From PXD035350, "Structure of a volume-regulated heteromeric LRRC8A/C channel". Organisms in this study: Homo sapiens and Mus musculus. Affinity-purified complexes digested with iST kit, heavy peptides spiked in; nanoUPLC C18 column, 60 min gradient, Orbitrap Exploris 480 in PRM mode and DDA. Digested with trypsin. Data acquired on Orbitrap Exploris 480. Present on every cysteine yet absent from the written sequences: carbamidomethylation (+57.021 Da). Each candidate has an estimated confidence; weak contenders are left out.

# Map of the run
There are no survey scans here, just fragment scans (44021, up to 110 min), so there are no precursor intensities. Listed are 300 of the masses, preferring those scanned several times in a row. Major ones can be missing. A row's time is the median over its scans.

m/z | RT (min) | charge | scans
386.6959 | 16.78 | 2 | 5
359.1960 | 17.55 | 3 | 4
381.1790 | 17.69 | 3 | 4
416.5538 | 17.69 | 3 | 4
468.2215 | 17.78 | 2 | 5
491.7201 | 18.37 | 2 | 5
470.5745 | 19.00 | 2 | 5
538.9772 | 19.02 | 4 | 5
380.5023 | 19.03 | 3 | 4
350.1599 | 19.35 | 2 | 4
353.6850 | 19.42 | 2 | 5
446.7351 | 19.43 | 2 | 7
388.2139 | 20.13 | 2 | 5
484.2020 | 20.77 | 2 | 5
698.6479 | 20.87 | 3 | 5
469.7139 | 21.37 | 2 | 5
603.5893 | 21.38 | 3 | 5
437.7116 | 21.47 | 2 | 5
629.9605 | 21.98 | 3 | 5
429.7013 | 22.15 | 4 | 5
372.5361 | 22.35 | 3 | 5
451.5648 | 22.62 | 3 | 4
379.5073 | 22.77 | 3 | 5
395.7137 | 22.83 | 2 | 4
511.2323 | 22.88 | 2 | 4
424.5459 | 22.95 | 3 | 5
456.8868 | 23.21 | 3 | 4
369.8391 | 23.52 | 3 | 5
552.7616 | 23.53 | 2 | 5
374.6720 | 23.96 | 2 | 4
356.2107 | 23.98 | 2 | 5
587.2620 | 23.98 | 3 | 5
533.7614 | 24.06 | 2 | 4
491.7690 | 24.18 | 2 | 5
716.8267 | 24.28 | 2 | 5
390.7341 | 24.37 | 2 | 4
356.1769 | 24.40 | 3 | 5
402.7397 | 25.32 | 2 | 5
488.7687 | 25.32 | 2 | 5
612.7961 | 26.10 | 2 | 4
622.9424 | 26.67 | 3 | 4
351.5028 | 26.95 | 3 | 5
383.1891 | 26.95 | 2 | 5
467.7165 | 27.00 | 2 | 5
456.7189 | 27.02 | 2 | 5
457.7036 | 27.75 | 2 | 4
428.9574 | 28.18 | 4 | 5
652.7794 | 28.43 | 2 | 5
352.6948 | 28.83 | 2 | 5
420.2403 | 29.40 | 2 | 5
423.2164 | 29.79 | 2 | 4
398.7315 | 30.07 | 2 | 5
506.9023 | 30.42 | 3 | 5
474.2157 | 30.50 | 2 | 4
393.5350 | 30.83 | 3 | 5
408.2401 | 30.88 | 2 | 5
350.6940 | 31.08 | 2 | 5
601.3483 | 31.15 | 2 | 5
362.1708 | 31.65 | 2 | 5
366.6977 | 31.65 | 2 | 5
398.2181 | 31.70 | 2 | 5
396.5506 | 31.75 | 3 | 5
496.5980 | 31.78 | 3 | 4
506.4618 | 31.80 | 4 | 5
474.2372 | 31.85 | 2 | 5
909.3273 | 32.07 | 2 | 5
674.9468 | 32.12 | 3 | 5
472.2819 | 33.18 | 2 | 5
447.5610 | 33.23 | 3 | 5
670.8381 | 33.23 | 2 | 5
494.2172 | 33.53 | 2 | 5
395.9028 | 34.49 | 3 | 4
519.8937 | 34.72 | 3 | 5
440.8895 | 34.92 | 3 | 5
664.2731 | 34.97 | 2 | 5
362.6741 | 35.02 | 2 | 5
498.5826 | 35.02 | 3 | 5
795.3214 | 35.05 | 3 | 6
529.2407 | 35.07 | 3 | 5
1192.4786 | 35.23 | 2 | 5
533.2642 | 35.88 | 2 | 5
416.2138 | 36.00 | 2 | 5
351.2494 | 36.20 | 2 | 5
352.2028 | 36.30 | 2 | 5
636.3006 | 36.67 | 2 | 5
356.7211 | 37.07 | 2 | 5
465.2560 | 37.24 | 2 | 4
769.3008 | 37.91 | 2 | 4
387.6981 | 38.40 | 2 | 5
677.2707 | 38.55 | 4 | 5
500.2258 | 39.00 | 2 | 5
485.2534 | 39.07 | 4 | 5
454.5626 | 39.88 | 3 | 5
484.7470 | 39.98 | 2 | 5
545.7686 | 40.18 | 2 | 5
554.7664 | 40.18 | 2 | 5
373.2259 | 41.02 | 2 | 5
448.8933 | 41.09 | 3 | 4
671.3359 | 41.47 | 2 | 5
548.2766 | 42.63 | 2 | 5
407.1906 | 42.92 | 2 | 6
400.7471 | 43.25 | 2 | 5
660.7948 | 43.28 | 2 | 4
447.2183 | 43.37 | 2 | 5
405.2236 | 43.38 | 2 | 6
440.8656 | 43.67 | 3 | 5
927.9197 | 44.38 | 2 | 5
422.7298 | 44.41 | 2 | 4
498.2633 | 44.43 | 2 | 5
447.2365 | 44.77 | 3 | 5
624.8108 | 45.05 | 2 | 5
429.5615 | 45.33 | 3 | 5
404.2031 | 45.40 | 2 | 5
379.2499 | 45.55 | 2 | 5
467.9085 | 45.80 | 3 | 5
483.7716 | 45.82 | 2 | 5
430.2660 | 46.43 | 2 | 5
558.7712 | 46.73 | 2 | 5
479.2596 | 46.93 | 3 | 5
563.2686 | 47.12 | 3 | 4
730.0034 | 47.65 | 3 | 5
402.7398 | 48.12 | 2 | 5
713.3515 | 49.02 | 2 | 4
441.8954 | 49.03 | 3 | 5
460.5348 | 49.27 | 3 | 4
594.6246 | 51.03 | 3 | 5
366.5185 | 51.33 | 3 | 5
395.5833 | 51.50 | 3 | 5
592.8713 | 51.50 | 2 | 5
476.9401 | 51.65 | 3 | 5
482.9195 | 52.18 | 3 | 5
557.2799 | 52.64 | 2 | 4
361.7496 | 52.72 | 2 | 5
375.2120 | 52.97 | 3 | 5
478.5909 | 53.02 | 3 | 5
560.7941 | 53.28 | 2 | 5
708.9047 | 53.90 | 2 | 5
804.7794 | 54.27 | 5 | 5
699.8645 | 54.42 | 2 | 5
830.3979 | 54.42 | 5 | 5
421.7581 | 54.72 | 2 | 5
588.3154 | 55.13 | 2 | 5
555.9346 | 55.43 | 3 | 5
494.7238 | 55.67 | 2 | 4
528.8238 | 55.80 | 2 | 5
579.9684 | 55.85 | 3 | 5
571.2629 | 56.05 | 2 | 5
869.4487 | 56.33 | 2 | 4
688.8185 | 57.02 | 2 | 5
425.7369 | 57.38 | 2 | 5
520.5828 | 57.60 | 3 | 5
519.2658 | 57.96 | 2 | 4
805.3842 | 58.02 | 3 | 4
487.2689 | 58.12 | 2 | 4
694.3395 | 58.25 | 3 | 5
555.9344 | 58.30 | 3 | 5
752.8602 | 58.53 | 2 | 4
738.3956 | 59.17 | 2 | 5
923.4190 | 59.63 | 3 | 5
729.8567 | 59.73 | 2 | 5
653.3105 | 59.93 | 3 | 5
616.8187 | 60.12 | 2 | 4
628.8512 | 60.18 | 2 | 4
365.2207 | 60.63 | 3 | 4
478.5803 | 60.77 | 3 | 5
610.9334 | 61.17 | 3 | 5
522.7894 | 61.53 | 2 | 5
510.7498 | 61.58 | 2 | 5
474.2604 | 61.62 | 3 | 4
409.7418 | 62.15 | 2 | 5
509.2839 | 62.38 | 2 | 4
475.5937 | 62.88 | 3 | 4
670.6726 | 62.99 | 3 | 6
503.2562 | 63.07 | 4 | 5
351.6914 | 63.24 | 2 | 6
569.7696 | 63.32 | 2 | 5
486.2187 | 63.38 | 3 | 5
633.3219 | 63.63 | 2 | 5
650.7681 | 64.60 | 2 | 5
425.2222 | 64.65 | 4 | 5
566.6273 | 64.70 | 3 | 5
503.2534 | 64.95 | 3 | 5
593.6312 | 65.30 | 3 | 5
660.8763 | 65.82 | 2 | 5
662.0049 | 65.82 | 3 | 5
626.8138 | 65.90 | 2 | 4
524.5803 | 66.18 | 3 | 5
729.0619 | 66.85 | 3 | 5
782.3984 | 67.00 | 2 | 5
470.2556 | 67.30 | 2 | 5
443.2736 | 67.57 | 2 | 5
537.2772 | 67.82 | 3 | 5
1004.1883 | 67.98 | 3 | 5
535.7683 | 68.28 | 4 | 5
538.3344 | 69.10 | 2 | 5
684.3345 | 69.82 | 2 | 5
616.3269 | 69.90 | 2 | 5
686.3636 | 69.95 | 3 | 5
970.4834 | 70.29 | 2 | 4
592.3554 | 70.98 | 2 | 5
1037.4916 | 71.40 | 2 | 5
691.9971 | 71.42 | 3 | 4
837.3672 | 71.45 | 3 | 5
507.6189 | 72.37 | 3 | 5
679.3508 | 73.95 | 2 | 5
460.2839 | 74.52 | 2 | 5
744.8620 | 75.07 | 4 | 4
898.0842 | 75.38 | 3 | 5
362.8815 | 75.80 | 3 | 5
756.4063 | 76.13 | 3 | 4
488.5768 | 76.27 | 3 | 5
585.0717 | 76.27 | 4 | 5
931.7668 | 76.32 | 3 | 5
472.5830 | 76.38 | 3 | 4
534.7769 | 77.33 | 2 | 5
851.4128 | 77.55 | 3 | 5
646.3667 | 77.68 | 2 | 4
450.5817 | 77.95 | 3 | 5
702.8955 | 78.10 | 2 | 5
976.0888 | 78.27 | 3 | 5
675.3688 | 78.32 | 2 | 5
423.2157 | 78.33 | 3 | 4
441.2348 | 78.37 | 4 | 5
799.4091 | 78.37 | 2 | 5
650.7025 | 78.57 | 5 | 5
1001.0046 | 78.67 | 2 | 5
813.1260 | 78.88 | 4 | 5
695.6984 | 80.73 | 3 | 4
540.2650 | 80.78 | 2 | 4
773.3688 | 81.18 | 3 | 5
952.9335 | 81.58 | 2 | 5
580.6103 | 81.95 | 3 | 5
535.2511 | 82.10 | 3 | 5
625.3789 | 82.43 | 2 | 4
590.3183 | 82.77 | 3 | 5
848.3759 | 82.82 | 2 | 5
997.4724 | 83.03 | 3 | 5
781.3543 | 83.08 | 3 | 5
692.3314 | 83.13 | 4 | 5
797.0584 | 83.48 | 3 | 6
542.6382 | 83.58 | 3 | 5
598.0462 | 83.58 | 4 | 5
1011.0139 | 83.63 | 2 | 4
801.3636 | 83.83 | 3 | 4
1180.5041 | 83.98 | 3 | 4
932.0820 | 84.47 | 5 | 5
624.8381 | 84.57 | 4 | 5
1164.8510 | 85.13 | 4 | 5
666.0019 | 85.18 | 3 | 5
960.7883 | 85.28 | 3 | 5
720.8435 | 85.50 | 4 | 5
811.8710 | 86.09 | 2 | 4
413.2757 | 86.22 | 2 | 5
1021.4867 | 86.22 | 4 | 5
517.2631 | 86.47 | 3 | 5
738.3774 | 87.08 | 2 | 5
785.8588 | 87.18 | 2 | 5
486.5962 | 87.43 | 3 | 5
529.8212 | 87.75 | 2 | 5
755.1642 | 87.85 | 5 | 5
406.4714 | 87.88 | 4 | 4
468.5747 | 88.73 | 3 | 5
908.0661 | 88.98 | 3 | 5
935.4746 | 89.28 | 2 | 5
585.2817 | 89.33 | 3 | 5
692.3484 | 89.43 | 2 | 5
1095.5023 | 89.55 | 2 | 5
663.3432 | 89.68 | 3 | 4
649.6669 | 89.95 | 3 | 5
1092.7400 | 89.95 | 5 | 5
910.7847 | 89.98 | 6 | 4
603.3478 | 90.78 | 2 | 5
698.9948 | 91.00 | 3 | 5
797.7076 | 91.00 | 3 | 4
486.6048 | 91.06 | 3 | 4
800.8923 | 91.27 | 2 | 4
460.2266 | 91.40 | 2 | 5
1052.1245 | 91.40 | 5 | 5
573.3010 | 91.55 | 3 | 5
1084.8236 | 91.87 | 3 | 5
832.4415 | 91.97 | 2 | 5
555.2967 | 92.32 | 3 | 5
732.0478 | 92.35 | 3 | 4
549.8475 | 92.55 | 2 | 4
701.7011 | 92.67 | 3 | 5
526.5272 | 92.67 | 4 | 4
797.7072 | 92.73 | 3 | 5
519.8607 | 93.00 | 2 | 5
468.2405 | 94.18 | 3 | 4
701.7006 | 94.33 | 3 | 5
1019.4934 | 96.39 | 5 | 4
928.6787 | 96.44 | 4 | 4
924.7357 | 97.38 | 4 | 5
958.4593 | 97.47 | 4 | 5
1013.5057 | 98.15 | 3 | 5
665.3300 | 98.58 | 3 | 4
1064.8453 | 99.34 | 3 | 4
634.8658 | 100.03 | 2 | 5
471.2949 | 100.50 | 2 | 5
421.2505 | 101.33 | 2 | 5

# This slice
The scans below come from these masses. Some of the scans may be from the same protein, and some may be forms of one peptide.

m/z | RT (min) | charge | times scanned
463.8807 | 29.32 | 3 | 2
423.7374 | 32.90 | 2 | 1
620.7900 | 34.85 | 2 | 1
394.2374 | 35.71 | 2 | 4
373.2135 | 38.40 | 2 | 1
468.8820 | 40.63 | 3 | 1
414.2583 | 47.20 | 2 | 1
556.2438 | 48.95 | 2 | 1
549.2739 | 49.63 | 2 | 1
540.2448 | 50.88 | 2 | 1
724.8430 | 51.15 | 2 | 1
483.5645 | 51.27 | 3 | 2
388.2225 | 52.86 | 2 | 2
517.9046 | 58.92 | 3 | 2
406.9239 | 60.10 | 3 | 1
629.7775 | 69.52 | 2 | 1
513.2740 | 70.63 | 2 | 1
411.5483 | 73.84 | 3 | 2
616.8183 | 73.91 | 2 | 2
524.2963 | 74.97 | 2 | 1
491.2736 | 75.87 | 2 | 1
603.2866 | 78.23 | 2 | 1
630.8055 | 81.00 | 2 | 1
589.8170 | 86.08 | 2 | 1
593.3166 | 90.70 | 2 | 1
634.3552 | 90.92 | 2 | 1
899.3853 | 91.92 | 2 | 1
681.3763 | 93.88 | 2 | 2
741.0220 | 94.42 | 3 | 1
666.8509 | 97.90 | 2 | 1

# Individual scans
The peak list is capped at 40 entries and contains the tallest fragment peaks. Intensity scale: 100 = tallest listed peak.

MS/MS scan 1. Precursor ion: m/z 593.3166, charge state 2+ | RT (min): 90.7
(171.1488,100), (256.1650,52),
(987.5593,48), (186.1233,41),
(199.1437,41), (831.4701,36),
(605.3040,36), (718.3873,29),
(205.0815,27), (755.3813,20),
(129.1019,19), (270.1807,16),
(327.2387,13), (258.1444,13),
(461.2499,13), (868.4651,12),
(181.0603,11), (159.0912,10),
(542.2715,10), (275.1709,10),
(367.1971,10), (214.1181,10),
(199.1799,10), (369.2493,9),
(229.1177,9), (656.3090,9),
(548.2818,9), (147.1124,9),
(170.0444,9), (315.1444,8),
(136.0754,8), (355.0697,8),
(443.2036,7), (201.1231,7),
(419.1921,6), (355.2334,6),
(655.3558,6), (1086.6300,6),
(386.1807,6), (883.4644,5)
Possible sequences:
#1 NVTFHGVLLDA (80%)
#2 other (20%)
Fragment ions:
  186.1233 a2
  205.0815 y2
  755.3813 b7
  868.4651 b8
  214.1181 b2
  656.3090 b6

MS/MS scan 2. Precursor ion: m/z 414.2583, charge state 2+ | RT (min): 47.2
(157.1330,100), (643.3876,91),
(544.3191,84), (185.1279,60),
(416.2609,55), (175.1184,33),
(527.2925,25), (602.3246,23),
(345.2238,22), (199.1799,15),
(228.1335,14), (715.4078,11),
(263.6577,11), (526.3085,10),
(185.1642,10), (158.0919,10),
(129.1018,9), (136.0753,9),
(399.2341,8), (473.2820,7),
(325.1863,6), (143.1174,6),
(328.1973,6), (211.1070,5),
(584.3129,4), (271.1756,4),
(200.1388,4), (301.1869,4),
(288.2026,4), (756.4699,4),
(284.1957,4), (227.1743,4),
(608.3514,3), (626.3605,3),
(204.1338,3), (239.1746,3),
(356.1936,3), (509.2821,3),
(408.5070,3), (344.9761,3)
Possible sequences:
#1 ALVQAGIR (99%)
Fragment ions:
  157.1330 a2
  643.3876 y6
  544.3191 y5
  185.1279 b2
  416.2609 y4
  175.1184 y1
  527.2925 y5-NH3
  345.2238 y3
  228.1335 int. VQ
  158.0919 y1-NH3
  399.2341 y4-NH3
  328.1973 y3-NH3
  271.1756 y2-NH3
  200.1388 int. VQ-CO
  288.2026 y2
  756.4699 y7
  284.1957 b3
  626.3605 y6-NH3
  356.1936 int. VQAG

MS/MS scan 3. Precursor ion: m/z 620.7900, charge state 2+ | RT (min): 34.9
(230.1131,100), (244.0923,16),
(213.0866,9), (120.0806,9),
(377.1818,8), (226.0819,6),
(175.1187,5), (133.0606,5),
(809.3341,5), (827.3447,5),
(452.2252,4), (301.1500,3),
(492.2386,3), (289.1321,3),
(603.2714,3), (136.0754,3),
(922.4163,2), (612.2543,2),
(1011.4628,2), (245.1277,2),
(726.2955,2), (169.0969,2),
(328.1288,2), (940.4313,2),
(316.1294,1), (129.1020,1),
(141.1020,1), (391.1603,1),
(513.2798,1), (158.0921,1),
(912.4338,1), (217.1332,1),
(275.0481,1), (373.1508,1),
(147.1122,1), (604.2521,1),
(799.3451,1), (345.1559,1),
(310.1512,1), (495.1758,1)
Possible sequences:
#1 SNIHCNTIAPN (99%)
Fragment ions:
  230.1131 y2
  213.0866 y2-NH3
  133.0606 y1
  809.3341 b7-H2O
  827.3447 b7
  452.2252 b4
  301.1500 y3
  922.4163 b8-H2O
  612.2543 b5
  1011.4628 b9
  726.2955 b6
  169.0969 int. AP
  940.4313 b8
  141.1020 int. AP-CO
  912.4338 a8
  799.3451 a7

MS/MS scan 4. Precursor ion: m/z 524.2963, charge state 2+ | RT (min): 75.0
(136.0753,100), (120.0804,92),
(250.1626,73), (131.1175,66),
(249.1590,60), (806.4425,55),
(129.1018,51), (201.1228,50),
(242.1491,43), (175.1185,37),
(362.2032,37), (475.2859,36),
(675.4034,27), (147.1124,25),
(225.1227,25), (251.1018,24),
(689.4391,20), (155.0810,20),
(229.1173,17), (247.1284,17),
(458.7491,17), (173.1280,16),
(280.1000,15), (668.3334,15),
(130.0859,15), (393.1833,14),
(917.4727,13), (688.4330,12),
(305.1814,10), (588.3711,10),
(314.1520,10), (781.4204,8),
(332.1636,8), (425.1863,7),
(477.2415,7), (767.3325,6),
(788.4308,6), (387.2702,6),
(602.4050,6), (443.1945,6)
Possible sequences:
#1 LQMSILGSAK (99%)
Fragment ions:
  806.4425 y8
  129.1018 y1-H2O
  201.1228 y2-NH3
  242.1491 b2
  362.2032 y4
  475.2859 y5
  675.4034 y7
  147.1124 y1
  225.1227 b2-NH3
  458.7491 y9-H2O 2+
  130.0859 y1-NH3
  917.4727 y9-NH3
  305.1814 y3
  588.3711 y6
  314.1520 int. MSI-H2O
  332.1636 int. MSI
  788.4308 y8-H2O
  443.1945 b4-NH3

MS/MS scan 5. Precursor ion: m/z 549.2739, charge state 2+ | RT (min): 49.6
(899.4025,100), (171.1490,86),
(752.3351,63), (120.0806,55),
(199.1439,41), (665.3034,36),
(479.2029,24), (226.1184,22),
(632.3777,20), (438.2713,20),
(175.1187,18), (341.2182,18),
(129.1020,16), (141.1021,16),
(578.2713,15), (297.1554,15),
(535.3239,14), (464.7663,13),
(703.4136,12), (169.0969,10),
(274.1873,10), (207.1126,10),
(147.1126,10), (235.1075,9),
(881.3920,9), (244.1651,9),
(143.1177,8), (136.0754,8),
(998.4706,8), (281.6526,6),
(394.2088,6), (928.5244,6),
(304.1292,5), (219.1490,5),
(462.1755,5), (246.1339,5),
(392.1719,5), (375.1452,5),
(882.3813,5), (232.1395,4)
Possible sequences:
#1 VVFSSVSCGR (99%)
Fragment ions:
  899.4025 y8
  171.1490 a2
  752.3351 y7
  120.0806 Imm-F
  199.1439 b2
  665.3034 y6
  479.2029 y4
  175.1187 y1
  578.2713 y5
  207.1126 int. FS-CO
  235.1075 int. FS
  881.3920 y8-H2O
  998.4706 y9
  462.1755 y4-NH3
  392.1719 y3
  375.1452 y3-NH3
  882.3813 y8-NH3
  232.1395 y2

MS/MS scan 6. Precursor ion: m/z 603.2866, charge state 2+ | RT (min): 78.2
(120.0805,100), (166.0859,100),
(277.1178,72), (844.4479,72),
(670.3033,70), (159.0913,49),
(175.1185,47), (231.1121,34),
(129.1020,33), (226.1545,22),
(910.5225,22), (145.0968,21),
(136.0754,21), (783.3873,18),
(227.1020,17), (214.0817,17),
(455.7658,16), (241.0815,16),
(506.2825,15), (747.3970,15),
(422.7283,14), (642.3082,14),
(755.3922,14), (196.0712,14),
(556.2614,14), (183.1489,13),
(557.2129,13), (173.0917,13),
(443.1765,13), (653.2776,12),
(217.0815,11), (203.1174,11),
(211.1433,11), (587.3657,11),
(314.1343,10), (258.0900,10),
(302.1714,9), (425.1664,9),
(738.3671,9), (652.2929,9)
Possible sequences:
#1 LPESENLQEF (99%)
Fragment ions:
  120.0805 Imm-F
  166.0859 y1
  277.1178 y2-H2O
  670.3033 b6
  783.3873 b7
  227.1020 int. PE
  642.3082 a6
  755.3922 a7
  556.2614 b5
  183.1489 a2
  443.1765 int. PESE
  653.2776 b6-NH3
  217.0815 int. ES
  211.1433 b2
  314.1343 int. PES
  652.2929 b6-H2O

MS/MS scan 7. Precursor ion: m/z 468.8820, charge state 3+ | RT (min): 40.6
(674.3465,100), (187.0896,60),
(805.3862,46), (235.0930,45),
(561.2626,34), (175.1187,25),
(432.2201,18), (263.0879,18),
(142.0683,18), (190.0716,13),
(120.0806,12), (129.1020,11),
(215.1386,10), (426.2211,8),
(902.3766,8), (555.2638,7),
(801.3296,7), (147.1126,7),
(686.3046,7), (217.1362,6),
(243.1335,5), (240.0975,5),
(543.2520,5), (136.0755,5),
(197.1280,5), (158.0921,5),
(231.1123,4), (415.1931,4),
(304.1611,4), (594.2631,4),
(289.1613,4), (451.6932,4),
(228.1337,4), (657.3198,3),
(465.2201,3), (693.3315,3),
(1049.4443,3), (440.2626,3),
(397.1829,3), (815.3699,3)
Possible sequences:
#1 VQQFTDMEHNR (99%)
Fragment ions:
  175.1187 y1
  120.0806 Imm-F
  426.2211 y3
  902.3766 y7
  555.2638 y4
  801.3296 y6
  686.3046 y5
  158.0921 y1-NH3
  289.1613 y2
  451.6932 y7 2+
  228.1337 b2
  1049.4443 y8

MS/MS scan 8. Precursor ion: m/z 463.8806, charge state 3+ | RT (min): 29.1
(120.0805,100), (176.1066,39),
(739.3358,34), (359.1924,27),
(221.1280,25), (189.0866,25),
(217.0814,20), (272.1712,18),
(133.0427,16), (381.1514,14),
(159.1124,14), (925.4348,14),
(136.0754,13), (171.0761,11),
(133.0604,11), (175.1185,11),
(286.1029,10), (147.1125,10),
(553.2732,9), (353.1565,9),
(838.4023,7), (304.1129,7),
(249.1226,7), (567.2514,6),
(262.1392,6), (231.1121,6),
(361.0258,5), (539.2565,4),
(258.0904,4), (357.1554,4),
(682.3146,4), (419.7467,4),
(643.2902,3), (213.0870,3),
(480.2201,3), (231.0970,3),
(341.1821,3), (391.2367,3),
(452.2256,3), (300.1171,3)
Possible sequences:
#1 FTSESVGEGHPDK (99%)
Fragment ions:
  120.0805 Imm-F
  739.3358 y7
  359.1924 y3
  221.1280 a2
  189.0866 int. TS
  217.0814 int. SE
  381.1514 int. GEGH
  925.4348 y9
  171.0761 int. TS-H2O
  286.1029 int. SES-H2O
  147.1125 y1
  553.2732 y5
  838.4023 y8
  304.1129 int. SES
  249.1226 b2
  262.1392 y2
  231.1121 b2-H2O
  682.3146 y6
  213.0870 int. PD
  341.1821 y3-H2O

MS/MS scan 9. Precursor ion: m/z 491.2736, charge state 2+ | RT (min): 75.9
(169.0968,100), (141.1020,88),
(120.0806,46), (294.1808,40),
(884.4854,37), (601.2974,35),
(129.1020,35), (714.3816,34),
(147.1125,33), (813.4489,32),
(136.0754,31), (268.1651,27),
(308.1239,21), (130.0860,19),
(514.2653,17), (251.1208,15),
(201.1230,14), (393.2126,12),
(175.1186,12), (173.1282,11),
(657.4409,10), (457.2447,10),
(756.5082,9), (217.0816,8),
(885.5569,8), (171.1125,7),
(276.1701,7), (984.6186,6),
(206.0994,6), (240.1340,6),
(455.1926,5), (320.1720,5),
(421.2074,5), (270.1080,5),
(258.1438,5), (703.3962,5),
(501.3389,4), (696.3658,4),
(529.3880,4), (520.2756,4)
Possible sequences:
#1 PAVLSGYFK (99%)
Fragment ions:
  169.0968 b2
  141.1020 a2
  120.0806 Imm-F
  294.1808 y2
  884.4854 y8
  601.2974 y5
  129.1020 y1-H2O
  714.3816 y6
  147.1125 y1
  813.4489 y7
  136.0754 Imm-Y
  268.1651 b3
  308.1239 int. SGY
  130.0860 y1-NH3
  514.2653 y4
  201.1230 int. LS
  173.1282 int. LS-CO
  457.2447 y3
  171.1125 int. AV
  276.1701 y2-H2O
  240.1340 int. LSG-H2O
  455.1926 int. SGYF
  421.2074 int. LSGY
  258.1438 int. LSG
  696.3658 y6-H2O

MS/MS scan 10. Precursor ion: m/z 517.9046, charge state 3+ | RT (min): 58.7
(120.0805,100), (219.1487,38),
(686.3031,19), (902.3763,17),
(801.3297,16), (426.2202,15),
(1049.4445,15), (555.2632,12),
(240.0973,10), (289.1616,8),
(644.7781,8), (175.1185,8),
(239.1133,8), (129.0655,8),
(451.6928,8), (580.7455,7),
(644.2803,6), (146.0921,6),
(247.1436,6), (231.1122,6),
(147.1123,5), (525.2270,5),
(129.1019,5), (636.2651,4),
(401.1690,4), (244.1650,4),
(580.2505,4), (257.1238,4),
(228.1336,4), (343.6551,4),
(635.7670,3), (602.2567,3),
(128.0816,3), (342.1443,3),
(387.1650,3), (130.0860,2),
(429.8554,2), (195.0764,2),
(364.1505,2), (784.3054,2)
Relative to scan 7, the neutral mass is about 147.07 Da heavier. Recurring here: that scan's y2, y3, y4, y5, y6, y7, y7 2+ and y8.
Possible sequences:
#1 FVQQFTDMEHNR (99%)
Fragment ions:
  120.0805 Imm-F
  219.1487 a2
  686.3031 y5
  902.3763 y7
  801.3297 y6
  426.2202 y3
  1049.4445 y8
  555.2632 y4
  289.1616 y2
  644.7781 y10-NH3 2+
  175.1185 y1
  451.6928 y7 2+
  580.7455 y9-NH3 2+
  644.2803 y10-H2O 2+
  247.1436 b2
  525.2270 y8 2+
  401.1690 y6 2+
  580.2505 y9-H2O 2+
  257.1238 int. QQ
  228.1336 int. VQ
  343.6551 y5 2+
  364.1505 int. FTD
  784.3054 y6-NH3

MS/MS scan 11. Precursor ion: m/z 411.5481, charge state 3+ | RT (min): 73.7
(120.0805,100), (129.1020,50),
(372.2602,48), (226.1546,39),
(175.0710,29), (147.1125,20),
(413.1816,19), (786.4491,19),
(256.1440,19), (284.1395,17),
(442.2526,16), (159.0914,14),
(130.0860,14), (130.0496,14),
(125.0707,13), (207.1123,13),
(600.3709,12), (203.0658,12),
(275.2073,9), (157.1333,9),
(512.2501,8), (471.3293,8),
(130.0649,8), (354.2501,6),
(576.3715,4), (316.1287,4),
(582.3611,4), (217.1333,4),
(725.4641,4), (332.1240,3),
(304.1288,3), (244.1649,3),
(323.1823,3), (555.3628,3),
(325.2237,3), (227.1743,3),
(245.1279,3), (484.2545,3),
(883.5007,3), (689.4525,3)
Possible sequences:
#1 DSFPWEVPKK (99%)
Fragment ions:
  120.0805 Imm-F
  129.1020 y1-H2O
  372.2602 y3
  226.1546 int. PK
  175.0710 a2
  147.1125 y1
  413.1816 int. PWE
  786.4491 y6
  256.1440 int. PW-CO
  284.1395 int. PW
  442.2526 y7 2+
  159.0914 Imm-W
  130.0860 y1-NH3
  600.3709 y5
  203.0658 b2
  275.2073 y2
  512.2501 int. PWEV
  471.3293 y4
  354.2501 y3-H2O
  316.1287 int. WE
  582.3611 y5-H2O
  217.1333 int. FP-CO
  332.1240 b3-H2O
  325.2237 int. VPK
  245.1279 int. FP
  883.5007 y7

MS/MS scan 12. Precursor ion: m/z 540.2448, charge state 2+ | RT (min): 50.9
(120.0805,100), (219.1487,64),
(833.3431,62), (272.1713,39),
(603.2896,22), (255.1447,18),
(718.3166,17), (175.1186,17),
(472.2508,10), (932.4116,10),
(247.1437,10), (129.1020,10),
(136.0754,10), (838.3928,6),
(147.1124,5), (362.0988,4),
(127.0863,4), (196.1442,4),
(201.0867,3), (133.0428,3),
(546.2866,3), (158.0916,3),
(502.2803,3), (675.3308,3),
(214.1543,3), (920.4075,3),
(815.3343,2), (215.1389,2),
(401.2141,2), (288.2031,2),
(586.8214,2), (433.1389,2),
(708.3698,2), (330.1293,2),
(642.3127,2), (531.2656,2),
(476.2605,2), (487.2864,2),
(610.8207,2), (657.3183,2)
Possible sequences:
#1 FVDDMAEPR (99%)
Fragment ions:
  120.0805 Imm-F
  219.1487 a2
  833.3431 y7
  272.1713 y2
  603.2896 y5
  255.1447 y2-NH3
  718.3166 y6
  175.1186 y1
  472.2508 y4
  932.4116 y8
  247.1437 b2
  362.0988 int. DDM
  201.0867 int. AE
  158.0916 y1-NH3
  815.3343 y7-H2O
  401.2141 y3
  433.1389 int. DDMA
  330.1293 int. VDD

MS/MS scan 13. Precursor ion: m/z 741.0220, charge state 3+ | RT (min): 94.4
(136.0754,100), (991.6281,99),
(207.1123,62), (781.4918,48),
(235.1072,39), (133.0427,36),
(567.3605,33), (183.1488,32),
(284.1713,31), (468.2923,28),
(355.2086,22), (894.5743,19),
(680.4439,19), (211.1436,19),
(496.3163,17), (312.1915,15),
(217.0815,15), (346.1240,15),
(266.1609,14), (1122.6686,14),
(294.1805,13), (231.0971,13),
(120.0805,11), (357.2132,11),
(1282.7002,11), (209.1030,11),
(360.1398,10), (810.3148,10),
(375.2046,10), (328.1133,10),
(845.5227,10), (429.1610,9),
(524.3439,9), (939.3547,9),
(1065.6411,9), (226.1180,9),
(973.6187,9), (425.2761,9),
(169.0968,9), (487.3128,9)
Possible sequences:
#1 YATDETEECMPLTIVLAHK (99%)
Fragment ions:
  136.0754 Imm-Y
  991.6281 y9
  207.1123 a2
  781.4918 y7
  235.1072 b2
  133.0427 Imm-C(cam)
  567.3605 y5
  183.1488 int. PL-CO
  284.1713 y2
  468.2923 y4
  355.2086 y3
  894.5743 y8
  680.4439 y6
  211.1436 int. PL
  496.3163 y9 2+
  312.1915 int. PLT
  217.0815 int. TD
  346.1240 int. TDE
  266.1609 y2-H2O
  1122.6686 y10
  294.1805 int. PLT-H2O
  231.0971 int. ET
  1282.7002 y11
  209.1030 int. AH
  360.1398 int. ETE
  810.3148 b7
  328.1133 int. TDE-H2O
  524.3439 int. PLTIV
  939.3547 b8
  973.6187 y9-H2O
  425.2761 int. PLTI
  487.3128 y9-H2O 2+

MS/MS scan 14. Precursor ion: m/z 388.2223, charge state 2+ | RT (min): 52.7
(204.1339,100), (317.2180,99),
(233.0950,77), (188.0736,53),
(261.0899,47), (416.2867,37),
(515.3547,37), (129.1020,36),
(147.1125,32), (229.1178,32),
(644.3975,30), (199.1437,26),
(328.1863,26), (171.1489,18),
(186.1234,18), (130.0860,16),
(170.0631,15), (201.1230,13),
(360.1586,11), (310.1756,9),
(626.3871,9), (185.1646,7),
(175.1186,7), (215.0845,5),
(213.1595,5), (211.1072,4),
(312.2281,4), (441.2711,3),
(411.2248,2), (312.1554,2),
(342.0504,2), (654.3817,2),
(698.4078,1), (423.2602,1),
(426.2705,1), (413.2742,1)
Possible sequences:
#1 MEVVLGK (99%)
Fragment ions:
  204.1339 y2
  317.2180 y3
  233.0950 a2
  261.0899 b2
  416.2867 y4
  515.3547 y5
  129.1020 y1-H2O
  147.1125 y1
  229.1178 int. EV
  644.3975 y6
  199.1437 int. VV
  328.1863 int. EVV
  171.1489 int. VV-CO
  186.1234 y2-H2O
  130.0860 y1-NH3
  201.1230 int. EV-CO
  360.1586 b3
  310.1756 int. EVV-H2O
  626.3871 y6-H2O
  185.1646 int. VL-CO
  213.1595 int. VL
  211.1072 int. EV-H2O
  312.2281 int. VVL
  441.2711 int. EVVL

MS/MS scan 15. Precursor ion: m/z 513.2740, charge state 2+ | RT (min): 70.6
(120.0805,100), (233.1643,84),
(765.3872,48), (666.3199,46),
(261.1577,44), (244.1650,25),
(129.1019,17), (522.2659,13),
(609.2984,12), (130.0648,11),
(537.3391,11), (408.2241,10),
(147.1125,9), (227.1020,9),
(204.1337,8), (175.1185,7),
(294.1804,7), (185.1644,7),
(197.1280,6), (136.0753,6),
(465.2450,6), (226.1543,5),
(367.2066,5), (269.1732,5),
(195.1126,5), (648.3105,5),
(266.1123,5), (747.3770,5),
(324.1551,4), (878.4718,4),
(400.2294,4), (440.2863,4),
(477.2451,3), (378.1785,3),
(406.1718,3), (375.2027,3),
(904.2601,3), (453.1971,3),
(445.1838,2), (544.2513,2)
Possible sequences:
#1 FLVGSGGFGGK (99%)
Fragment ions:
  120.0805 Imm-F
  233.1643 a2
  765.3872 b8
  666.3199 y8
  261.1577 b2
  129.1019 y1-H2O
  522.2659 y6
  609.2984 y7
  408.2241 y4
  147.1125 y1
  204.1337 y2
  465.2450 y5
  648.3105 y8-H2O
  747.3770 b8-H2O
  878.4718 y10

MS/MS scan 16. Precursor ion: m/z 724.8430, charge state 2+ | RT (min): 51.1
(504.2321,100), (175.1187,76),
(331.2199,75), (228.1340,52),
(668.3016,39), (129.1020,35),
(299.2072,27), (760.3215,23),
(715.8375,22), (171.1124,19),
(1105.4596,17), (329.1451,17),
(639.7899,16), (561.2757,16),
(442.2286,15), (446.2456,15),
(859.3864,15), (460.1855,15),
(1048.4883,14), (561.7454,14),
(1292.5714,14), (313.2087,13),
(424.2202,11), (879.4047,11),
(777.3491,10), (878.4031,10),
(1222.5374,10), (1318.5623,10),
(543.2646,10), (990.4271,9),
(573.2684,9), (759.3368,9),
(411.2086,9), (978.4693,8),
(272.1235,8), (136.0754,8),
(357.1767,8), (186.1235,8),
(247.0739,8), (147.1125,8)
Possible sequences:
#1 IGGVDMVTDDDRR (99%)
Fragment ions:
  504.2321 y8 2+
  175.1187 y1
  331.2199 y2
  228.1340 b3
  668.3016 y12 2+
  760.3215 y6-NH3
  715.8375 parent-H2O 2+
  171.1124 b2
  1105.4596 y9-NH3
  329.1451 int. GGVD
  639.7899 y11 2+
  561.2757 y4
  442.2286 b5
  446.2456 y3
  859.3864 y7-NH3
  561.7454 y9 2+
  313.2087 y2-H2O
  424.2202 b5-H2O
  777.3491 y6
  1318.5623 y12-NH3
  543.2646 y4-H2O
  990.4271 y8-NH3
  573.2684 b6
  759.3368 y6-H2O
  272.1235 int. GVD
  247.0739 int. DM

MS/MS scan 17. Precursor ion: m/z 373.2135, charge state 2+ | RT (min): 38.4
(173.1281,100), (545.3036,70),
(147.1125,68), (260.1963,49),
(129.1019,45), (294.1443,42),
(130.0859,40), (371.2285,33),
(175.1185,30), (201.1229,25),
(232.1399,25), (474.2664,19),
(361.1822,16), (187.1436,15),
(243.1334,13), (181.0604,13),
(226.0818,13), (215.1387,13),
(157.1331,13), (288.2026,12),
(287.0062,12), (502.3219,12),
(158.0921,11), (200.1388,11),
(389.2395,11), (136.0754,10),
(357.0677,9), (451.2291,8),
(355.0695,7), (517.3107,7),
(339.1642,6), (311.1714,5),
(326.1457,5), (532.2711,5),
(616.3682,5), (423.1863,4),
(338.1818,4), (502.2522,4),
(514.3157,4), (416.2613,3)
Possible sequences:
#1 SLAIEGR (98%)
Fragment ions:
  173.1281 a2
  545.3036 y5
  175.1185 y1
  201.1229 b2
  232.1399 y2
  474.2664 y4
  361.1822 y3
  158.0921 y1-NH3

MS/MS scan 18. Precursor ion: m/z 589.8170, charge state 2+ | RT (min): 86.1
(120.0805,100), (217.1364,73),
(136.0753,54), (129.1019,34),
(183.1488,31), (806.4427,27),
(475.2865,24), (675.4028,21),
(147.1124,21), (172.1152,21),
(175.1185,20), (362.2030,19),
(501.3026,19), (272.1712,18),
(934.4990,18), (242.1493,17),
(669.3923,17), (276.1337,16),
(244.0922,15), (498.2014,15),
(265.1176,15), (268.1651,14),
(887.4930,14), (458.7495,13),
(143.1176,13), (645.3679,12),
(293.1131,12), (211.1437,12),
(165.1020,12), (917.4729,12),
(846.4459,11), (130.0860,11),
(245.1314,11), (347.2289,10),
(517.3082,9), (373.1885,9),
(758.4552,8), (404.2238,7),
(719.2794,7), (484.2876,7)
Compared with scan 4, the neutral mass is about 131.04 Da heavier. Recurring here: that scan's y1, y4, y5, y7 and y8. Shifted by that mass: scan 4's b2 to 373.1885 (b3 here).
Possible sequences:
#1 MLQMSILGSAK (99%)
Fragment ions:
  217.1364 a2
  129.1019 y1-H2O
  806.4427 y8
  475.2865 y5
  675.4028 y7
  147.1124 y1
  362.2030 y4
  934.4990 y9
  458.7495 y9-H2O 2+
  917.4729 y9-NH3
  130.0860 y1-NH3
  245.1314 b2
  373.1885 b3

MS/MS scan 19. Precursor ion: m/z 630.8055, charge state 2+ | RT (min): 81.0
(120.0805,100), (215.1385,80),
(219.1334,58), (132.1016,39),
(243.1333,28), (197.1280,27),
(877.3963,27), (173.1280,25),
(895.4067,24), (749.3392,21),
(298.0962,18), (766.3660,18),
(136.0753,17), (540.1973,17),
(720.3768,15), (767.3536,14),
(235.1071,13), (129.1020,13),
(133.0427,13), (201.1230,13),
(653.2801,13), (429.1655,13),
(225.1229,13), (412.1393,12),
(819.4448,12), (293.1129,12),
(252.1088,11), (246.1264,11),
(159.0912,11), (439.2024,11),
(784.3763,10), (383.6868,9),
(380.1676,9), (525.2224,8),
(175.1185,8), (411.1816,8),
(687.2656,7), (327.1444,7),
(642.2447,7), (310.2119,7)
Possible sequences:
#1 ELICHNQFSL (99%)
Fragment ions:
  120.0805 Imm-F
  215.1385 a2
  219.1334 y2
  132.1016 y1
  243.1333 b2
  877.3963 b7-H2O
  895.4067 b7
  749.3392 b6-H2O
  298.0962 int. CH
  540.1973 int. CHNQ
  767.3536 b6
  235.1071 int. FS
  133.0427 Imm-C(cam)
  201.1230 y2-H2O
  225.1229 b2-H2O
  412.1393 int. CHN
  252.1088 int. HN
  439.2024 b7-H2O 2+
  380.1676 int. HNQ
  525.2224 int. ICHN
  411.1816 int. ICH

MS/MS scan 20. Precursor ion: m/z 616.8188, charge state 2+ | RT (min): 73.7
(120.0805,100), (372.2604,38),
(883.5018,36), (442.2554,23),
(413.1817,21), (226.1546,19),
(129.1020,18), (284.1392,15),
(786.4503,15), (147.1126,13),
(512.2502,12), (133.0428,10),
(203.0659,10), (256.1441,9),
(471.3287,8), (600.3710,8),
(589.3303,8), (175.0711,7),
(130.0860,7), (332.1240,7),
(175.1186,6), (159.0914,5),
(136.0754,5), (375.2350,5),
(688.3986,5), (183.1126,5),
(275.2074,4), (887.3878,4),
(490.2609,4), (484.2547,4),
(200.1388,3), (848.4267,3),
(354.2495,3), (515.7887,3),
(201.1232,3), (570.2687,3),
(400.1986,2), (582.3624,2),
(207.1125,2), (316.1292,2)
The same neutral mass as scan 11, in a different charge state and at about the same time. Recurring here: that scan's y1, y2, y3, y4, y5, y6, y7 and y7 2+.
Possible sequences:
#1 DSFPWEVPKK (99%)
Fragment ions:
  120.0805 Imm-F
  372.2604 y3
  883.5018 y7
  442.2554 y7 2+
  413.1817 int. PWE
  226.1546 int. PK
  129.1020 y1-H2O
  284.1392 int. PW
  786.4503 y6
  147.1126 y1
  512.2502 int. PWEV
  203.0659 b2
  256.1441 int. PW-CO
  471.3287 y4
  600.3710 y5
  175.0711 a2
  130.0860 y1-NH3
  332.1240 b3-H2O
  159.0914 Imm-W
  275.2074 y2
  354.2495 y3-H2O
  515.7887 y8 2+
  582.3624 y5-H2O
  316.1292 int. WE

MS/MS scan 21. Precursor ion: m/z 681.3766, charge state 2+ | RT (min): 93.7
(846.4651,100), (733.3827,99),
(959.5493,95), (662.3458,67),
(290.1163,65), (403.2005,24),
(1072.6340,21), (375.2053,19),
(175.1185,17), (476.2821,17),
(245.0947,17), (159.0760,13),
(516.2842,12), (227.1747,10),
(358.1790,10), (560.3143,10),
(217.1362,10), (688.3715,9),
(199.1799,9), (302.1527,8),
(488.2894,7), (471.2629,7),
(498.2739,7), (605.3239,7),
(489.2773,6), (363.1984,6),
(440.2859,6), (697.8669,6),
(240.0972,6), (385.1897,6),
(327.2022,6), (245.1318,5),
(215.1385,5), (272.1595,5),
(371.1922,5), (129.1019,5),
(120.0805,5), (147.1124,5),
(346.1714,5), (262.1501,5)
Possible sequences:
#1 TGMILLAGEITSR (99%)
Fragment ions:
  846.4651 y8
  733.3827 y7
  959.5493 y9
  662.3458 y6
  290.1163 b3
  403.2005 b4
  1072.6340 y10
  375.2053 a4
  175.1185 y1
  476.2821 y4
  159.0760 b2
  516.2842 b5
  227.1747 int. IL
  217.1362 int. MI-CO
  199.1799 int. IL-CO
  302.1527 int. GMI
  488.2894 a5
  498.2739 b5-H2O
  605.3239 y5
  363.1984 y3
  385.1897 b4-H2O
  245.1318 int. MI
  215.1385 int. IT
  371.1922 int. LAGE
  346.1714 y3-NH3
  262.1501 y2

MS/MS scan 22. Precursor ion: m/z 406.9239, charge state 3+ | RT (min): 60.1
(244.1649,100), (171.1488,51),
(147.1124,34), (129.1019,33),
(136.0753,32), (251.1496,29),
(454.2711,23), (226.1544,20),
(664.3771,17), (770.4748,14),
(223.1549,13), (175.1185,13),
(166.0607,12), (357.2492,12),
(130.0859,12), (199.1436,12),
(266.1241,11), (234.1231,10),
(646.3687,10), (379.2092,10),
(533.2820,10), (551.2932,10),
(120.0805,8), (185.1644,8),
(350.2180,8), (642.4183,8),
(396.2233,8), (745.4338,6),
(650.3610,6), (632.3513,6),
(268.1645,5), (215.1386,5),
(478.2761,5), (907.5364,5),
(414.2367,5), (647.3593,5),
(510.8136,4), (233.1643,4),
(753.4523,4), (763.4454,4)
Possible sequences:
#1 VVLHQATILPK (99%)
Fragment ions:
  244.1649 y2
  171.1488 a2
  147.1124 y1
  129.1019 y1-H2O
  251.1496 int. LH
  454.2711 y8 2+
  226.1544 y2-H2O
  770.4748 y7
  223.1549 int. LH-CO
  357.2492 y3
  130.0859 y1-NH3
  199.1436 b2
  266.1241 int. HQ
  379.2092 int. LHQ
  350.2180 int. VLH
  642.4183 y6
  215.1386 int. TI
  478.2761 int. VLHQ
  907.5364 y8
  414.2367 int. QATI
  510.8136 y9 2+
  753.4523 y7-NH3

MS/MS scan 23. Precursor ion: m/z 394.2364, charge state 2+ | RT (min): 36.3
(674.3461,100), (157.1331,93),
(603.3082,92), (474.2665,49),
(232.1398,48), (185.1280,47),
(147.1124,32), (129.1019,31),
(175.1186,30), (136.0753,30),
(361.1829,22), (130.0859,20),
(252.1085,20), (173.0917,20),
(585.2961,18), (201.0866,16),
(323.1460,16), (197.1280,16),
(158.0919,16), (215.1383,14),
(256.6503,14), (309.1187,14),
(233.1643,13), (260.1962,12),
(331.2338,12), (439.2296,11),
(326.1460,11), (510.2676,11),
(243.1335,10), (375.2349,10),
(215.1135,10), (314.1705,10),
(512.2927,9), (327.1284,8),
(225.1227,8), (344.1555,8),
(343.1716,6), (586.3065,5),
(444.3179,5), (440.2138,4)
Possible sequences:
#1 QSQLALK (85%)
#2 other (15%)
Fragment ions:
  147.1124 y1
  129.1019 y1-H2O
  130.0859 y1-NH3
  260.1962 y2
  331.2338 y3
  439.2296 b4-H2O
  326.1460 b3-H2O
  510.2676 b5-H2O
  327.1284 b3-NH3
  344.1555 b3
  444.3179 y4
  440.2138 b4-NH3

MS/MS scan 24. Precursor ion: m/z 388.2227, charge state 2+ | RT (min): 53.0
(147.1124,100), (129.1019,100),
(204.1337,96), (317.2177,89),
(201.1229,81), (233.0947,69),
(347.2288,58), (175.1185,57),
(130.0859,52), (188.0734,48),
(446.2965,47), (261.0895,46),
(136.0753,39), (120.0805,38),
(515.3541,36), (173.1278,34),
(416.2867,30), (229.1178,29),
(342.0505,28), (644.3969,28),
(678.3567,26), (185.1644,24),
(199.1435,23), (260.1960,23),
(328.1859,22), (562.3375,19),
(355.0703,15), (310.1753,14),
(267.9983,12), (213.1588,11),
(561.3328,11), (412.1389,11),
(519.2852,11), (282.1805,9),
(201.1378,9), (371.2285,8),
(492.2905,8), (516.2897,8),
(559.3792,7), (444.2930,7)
Same precursor as scan 14 and at about the same time. Shared peaks include scan 14's b2, y1, y2, y3, y4, y5 and y6.
Possible sequences:
#1 MEVVLGK (99%)
Fragment ions:
  147.1124 y1
  129.1019 y1-H2O
  204.1337 y2
  317.2177 y3
  233.0947 a2
  130.0859 y1-NH3
  261.0895 b2
  515.3541 y5
  416.2867 y4
  644.3969 y6
  328.1859 int. EVV
  310.1753 int. EVV-H2O

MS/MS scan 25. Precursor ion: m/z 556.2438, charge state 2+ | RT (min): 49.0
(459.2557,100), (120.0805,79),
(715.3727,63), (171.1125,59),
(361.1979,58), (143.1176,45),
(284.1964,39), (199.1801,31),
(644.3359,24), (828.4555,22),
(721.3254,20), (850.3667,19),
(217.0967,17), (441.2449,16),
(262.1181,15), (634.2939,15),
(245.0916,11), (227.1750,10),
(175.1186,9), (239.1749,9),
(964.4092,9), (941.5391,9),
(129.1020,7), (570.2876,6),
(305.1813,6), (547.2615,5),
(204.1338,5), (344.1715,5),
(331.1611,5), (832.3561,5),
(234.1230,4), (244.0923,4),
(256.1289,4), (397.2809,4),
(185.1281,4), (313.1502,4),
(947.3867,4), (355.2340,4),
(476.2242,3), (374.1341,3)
Possible sequences:
#1 FNESSADWR (99%)
Fragment ions:
  120.0805 Imm-F
  361.1979 y2
  721.3254 y6
  850.3667 y7
  262.1181 b2
  634.2939 y5
  245.0916 b2-NH3
  175.1186 y1
  964.4092 y8
  547.2615 y4
  344.1715 y2-NH3
  832.3561 y7-H2O
  234.1230 a2
  947.3867 y8-NH3
  476.2242 y3
  374.1341 b3-NH3

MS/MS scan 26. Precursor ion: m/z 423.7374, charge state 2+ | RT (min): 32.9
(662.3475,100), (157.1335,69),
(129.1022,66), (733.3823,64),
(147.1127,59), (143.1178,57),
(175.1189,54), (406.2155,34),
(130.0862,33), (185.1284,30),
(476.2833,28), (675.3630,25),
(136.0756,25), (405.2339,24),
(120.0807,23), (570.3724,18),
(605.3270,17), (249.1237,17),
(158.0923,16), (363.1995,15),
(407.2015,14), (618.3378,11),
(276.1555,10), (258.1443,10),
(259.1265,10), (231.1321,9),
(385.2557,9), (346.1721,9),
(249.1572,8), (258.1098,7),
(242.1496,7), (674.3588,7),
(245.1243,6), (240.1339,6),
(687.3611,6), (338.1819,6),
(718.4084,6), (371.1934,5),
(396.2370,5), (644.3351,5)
Compared with scan 21, the neutral mass is about 515.28 Da lighter. Shared peaks include that scan's y1, y3, y4, y5, y6 and y7.
Possible sequences:
#1 LAGEITSR (99%)
Fragment ions:
  662.3475 y6
  157.1335 a2
  733.3823 y7
  175.1189 y1
  185.1284 b2
  476.2833 y4
  605.3270 y5
  158.0923 y1-NH3
  363.1995 y3
  346.1721 y3-NH3
  258.1098 int. AGE
  242.1496 b3
  245.1243 y2-NH3
  371.1934 b4
  644.3351 y6-H2O

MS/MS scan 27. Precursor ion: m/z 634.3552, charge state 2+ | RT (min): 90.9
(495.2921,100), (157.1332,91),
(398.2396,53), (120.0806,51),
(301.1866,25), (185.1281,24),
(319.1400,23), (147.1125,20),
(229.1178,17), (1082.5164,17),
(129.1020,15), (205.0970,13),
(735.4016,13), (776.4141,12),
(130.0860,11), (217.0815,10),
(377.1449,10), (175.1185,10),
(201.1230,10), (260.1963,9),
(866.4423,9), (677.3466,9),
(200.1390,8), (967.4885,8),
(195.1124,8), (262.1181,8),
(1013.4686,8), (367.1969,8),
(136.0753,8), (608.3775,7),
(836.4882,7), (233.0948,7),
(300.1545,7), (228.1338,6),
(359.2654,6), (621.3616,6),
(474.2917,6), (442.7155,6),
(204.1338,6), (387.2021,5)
Possible sequences:
#1 FGNLDLLPPPGK (99%)
Fragment ions:
  495.2921 y5
  398.2396 y4
  120.0806 Imm-F
  301.1866 y3
  319.1400 b3
  147.1125 y1
  229.1178 int. LD
  129.1020 y1-H2O
  205.0970 b2
  130.0860 y1-NH3
  201.1230 int. LD-CO
  200.1390 int. NL-CO
  195.1124 int. PP
  608.3775 y6
  836.4882 y8
  228.1338 int. NL
  204.1338 y2

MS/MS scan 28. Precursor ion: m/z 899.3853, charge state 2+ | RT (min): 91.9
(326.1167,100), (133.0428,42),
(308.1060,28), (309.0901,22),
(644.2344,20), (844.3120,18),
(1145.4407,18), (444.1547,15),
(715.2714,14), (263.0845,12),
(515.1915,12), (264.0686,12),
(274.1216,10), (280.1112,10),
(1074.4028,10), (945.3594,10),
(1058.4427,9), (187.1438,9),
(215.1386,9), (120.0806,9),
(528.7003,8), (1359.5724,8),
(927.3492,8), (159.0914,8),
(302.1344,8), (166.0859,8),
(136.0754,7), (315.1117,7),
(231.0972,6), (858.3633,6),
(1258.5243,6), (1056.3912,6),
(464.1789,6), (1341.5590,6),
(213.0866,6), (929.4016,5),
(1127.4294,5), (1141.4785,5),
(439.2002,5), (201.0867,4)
Possible sequences:
#1 LTPGCEAEAETEAICF (90%)
Fragment ions:
  326.1167 y2
  133.0428 Imm-C(cam)
  308.1060 y2-H2O
  644.2344 int. PGCEAE
  444.1547 int. PGCE
  515.1915 int. PGCEA
  1058.4427 b10
  187.1438 a2
  215.1386 b2
  120.0806 Imm-F
  1359.5724 b13
  302.1344 int. AET
  166.0859 y1
  315.1117 int. PGC
  858.3633 b8
  1341.5590 b13-H2O
  929.4016 b9
  1141.4785 b11-H2O
  439.2002 y3

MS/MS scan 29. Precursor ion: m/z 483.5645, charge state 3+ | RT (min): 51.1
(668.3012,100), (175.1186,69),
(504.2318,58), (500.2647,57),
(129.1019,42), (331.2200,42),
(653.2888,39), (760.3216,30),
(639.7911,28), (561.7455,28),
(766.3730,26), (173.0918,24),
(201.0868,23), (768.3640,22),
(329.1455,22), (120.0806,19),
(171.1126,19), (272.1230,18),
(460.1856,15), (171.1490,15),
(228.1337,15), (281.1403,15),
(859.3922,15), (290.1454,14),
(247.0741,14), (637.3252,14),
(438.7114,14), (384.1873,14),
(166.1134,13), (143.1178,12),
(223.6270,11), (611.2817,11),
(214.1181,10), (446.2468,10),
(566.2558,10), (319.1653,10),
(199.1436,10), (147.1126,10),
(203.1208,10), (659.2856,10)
The same neutral mass as scan 16, in a different charge state and at about the same time. Shared peaks include that scan's b3, y1, y2, y3, y8 2+, y9 2+, y11 2+ and y12 2+.
Possible sequences:
#1 IGGVDMVTDDDRR (99%)
Fragment ions:
  668.3012 y12 2+
  175.1186 y1
  504.2318 y8 2+
  331.2200 y2
  760.3216 y6-NH3
  639.7911 y11 2+
  561.7455 y9 2+
  329.1455 int. GGVD
  171.1126 b2
  272.1230 int. GVD
  228.1337 b3
  281.1403 y4 2+
  859.3922 y7-NH3
  247.0741 int. DM
  438.7114 y7 2+
  166.1134 y2 2+
  143.1178 a2
  223.6270 y3 2+
  611.2817 y10 2+
  214.1181 int. GGV
  446.2468 y3

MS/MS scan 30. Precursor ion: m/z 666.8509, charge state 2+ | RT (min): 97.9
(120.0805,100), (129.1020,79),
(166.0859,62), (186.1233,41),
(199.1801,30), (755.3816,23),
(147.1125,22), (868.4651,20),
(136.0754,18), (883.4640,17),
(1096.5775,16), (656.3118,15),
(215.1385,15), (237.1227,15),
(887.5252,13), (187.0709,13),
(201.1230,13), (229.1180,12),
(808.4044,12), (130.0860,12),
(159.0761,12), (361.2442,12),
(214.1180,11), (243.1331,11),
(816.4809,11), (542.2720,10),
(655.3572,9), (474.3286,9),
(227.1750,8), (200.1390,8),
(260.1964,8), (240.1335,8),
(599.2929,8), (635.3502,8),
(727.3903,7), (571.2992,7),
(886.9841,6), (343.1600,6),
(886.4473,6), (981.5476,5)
Possible sequences:
#1 NVTFHGVLLDAF (99%)
Fragment ions:
  120.0805 Imm-F
  166.0859 y1
  186.1233 a2
  199.1801 int. LL-CO
  755.3816 b7
  868.4651 b8
  1096.5775 b10
  656.3118 b6
  237.1227 y2
  187.0709 int. DA
  201.1230 int. VT
  229.1180 int. LD
  159.0761 int. DA-CO
  214.1180 b2
  227.1750 int. LL
  599.2929 b5
  727.3903 a7
  571.2992 a5
  981.5476 b9

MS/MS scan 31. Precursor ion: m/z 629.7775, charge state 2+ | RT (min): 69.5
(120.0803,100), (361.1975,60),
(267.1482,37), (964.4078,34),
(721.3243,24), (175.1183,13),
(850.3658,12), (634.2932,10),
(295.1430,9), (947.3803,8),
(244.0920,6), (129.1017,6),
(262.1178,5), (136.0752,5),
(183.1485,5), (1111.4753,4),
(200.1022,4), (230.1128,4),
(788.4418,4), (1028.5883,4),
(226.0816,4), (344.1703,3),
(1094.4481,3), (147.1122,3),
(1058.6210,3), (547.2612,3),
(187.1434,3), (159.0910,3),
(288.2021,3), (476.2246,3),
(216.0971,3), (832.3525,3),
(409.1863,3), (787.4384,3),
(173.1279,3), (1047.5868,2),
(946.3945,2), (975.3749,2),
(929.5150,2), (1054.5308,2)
Compared with scan 25, this peptide measures about 147.07 Da heavier. Recurring here: scan 25's y1, y2, y3, y4, y5, y6, y7 and y8. Moved by the same mass: scan 25's b2 to 409.1863 (b3 here).
Possible sequences:
#1 FFNESSADWR (99%)
Fragment ions:
  120.0803 Imm-F
  361.1975 y2
  267.1482 a2
  964.4078 y8
  721.3243 y6
  175.1183 y1
  850.3658 y7
  634.2932 y5
  295.1430 b2
  947.3803 y8-NH3
  244.0920 int. NE
  262.1178 int. FN
  1111.4753 y9
  226.0816 int. NE-H2O
  344.1703 y2-NH3
  1094.4481 y9-NH3
  547.2612 y4
  159.0910 Imm-W
  476.2246 y3
  216.0971 int. NE-CO
  832.3525 y7-H2O
  409.1863 b3
  946.3945 y8-H2O

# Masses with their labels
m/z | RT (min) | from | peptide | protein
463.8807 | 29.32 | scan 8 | FTSESVGEGHPDK | MAT2A (or a close relative)
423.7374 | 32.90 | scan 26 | LAGEITSR | MAT2A
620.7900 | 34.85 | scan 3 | SNIHCNTIAPN | HSD17B4
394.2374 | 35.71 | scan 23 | QSQLALK | KRT10 (or a close relative), a contaminant
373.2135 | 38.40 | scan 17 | SLAIEGR | HSD17B4
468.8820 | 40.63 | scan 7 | VQQFTDMEHNR | FASN
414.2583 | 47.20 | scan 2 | ALVQAGIR | FASN
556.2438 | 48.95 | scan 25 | FNESSADWR | FASN
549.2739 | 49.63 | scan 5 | VVFSSVSCGR | FASN
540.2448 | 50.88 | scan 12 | FVDDMAEPR | CCAR2
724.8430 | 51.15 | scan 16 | IGGVDMVTDDDRR | FASN
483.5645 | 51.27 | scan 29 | IGGVDMVTDDDRR | FASN
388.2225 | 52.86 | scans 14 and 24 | MEVVLGK | HSD17B4
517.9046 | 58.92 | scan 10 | FVQQFTDMEHNR | FASN
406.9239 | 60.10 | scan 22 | VVLHQATILPK | FASN
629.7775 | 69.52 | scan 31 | FFNESSADWR | FASN
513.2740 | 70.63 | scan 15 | FLVGSGGFGGK | HSD17B4
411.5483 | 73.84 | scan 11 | DSFPWEVPKK | MAT2A
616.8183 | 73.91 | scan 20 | DSFPWEVPKK | MAT2A
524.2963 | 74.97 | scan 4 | LQMSILGSAK | FASN
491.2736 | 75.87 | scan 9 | PAVLSGYFK | PRRC2C
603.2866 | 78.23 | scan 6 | LPESENLQEF | FASN
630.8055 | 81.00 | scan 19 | ELICHNQFSL | HSD17B4
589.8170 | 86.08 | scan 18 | MLQMSILGSAK | FASN
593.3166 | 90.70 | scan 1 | NVTFHGVLLDA (uncertain) | FASN, if the peptide is right
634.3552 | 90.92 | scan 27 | FGNLDLLPPPGK | CCAR2
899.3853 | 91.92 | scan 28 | LTPGCEAEAETEAICF | FASN
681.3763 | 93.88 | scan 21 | TGMILLAGEITSR | MAT2A
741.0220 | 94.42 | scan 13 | YATDETEECMPLTIVLAHK | MAT2A (or a close relative)
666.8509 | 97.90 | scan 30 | NVTFHGVLLDAF | FASN

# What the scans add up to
- Scans 2, 4, 5, 6, 7, 10, 16, 18, 22, 25, 28, 29, 30 and 31: 13 peptides of Fatty acid synthase (FASN, P49327). These scans cover residues 13-22, 27-39, 917-927, 1033-1043, 1788-1808, 1812-1819, 2017-2026 and 2355-2382 of its 2511 residues. Scan 1 may belong here too.
- Scans 3, 14, 15, 17, 19 and 24: 5 peptides of Peroxisomal multifunctional enzyme type 2 (HSD17B4, P51659). These scans cover residues 177-183, 185-195, 452-472 and 696-702 of its 736 residues.
- Scans 8, 11, 13, 20, 21 and 26: 5 peptides of S-adenosylmethionine synthase isoform type-2 (MAT2A, P31153). These scans cover residues 20-32, 62-74, 141-159 and 383-392 of its 395 residues. 2 of the peptides could also come from a close relative.
- Scans 12 and 27: 2 peptides of Cell cycle and apoptosis regulator protein 2 (CCAR2, Q8N163). These scans cover residues 328-336 and 777-788 of its 923 residues.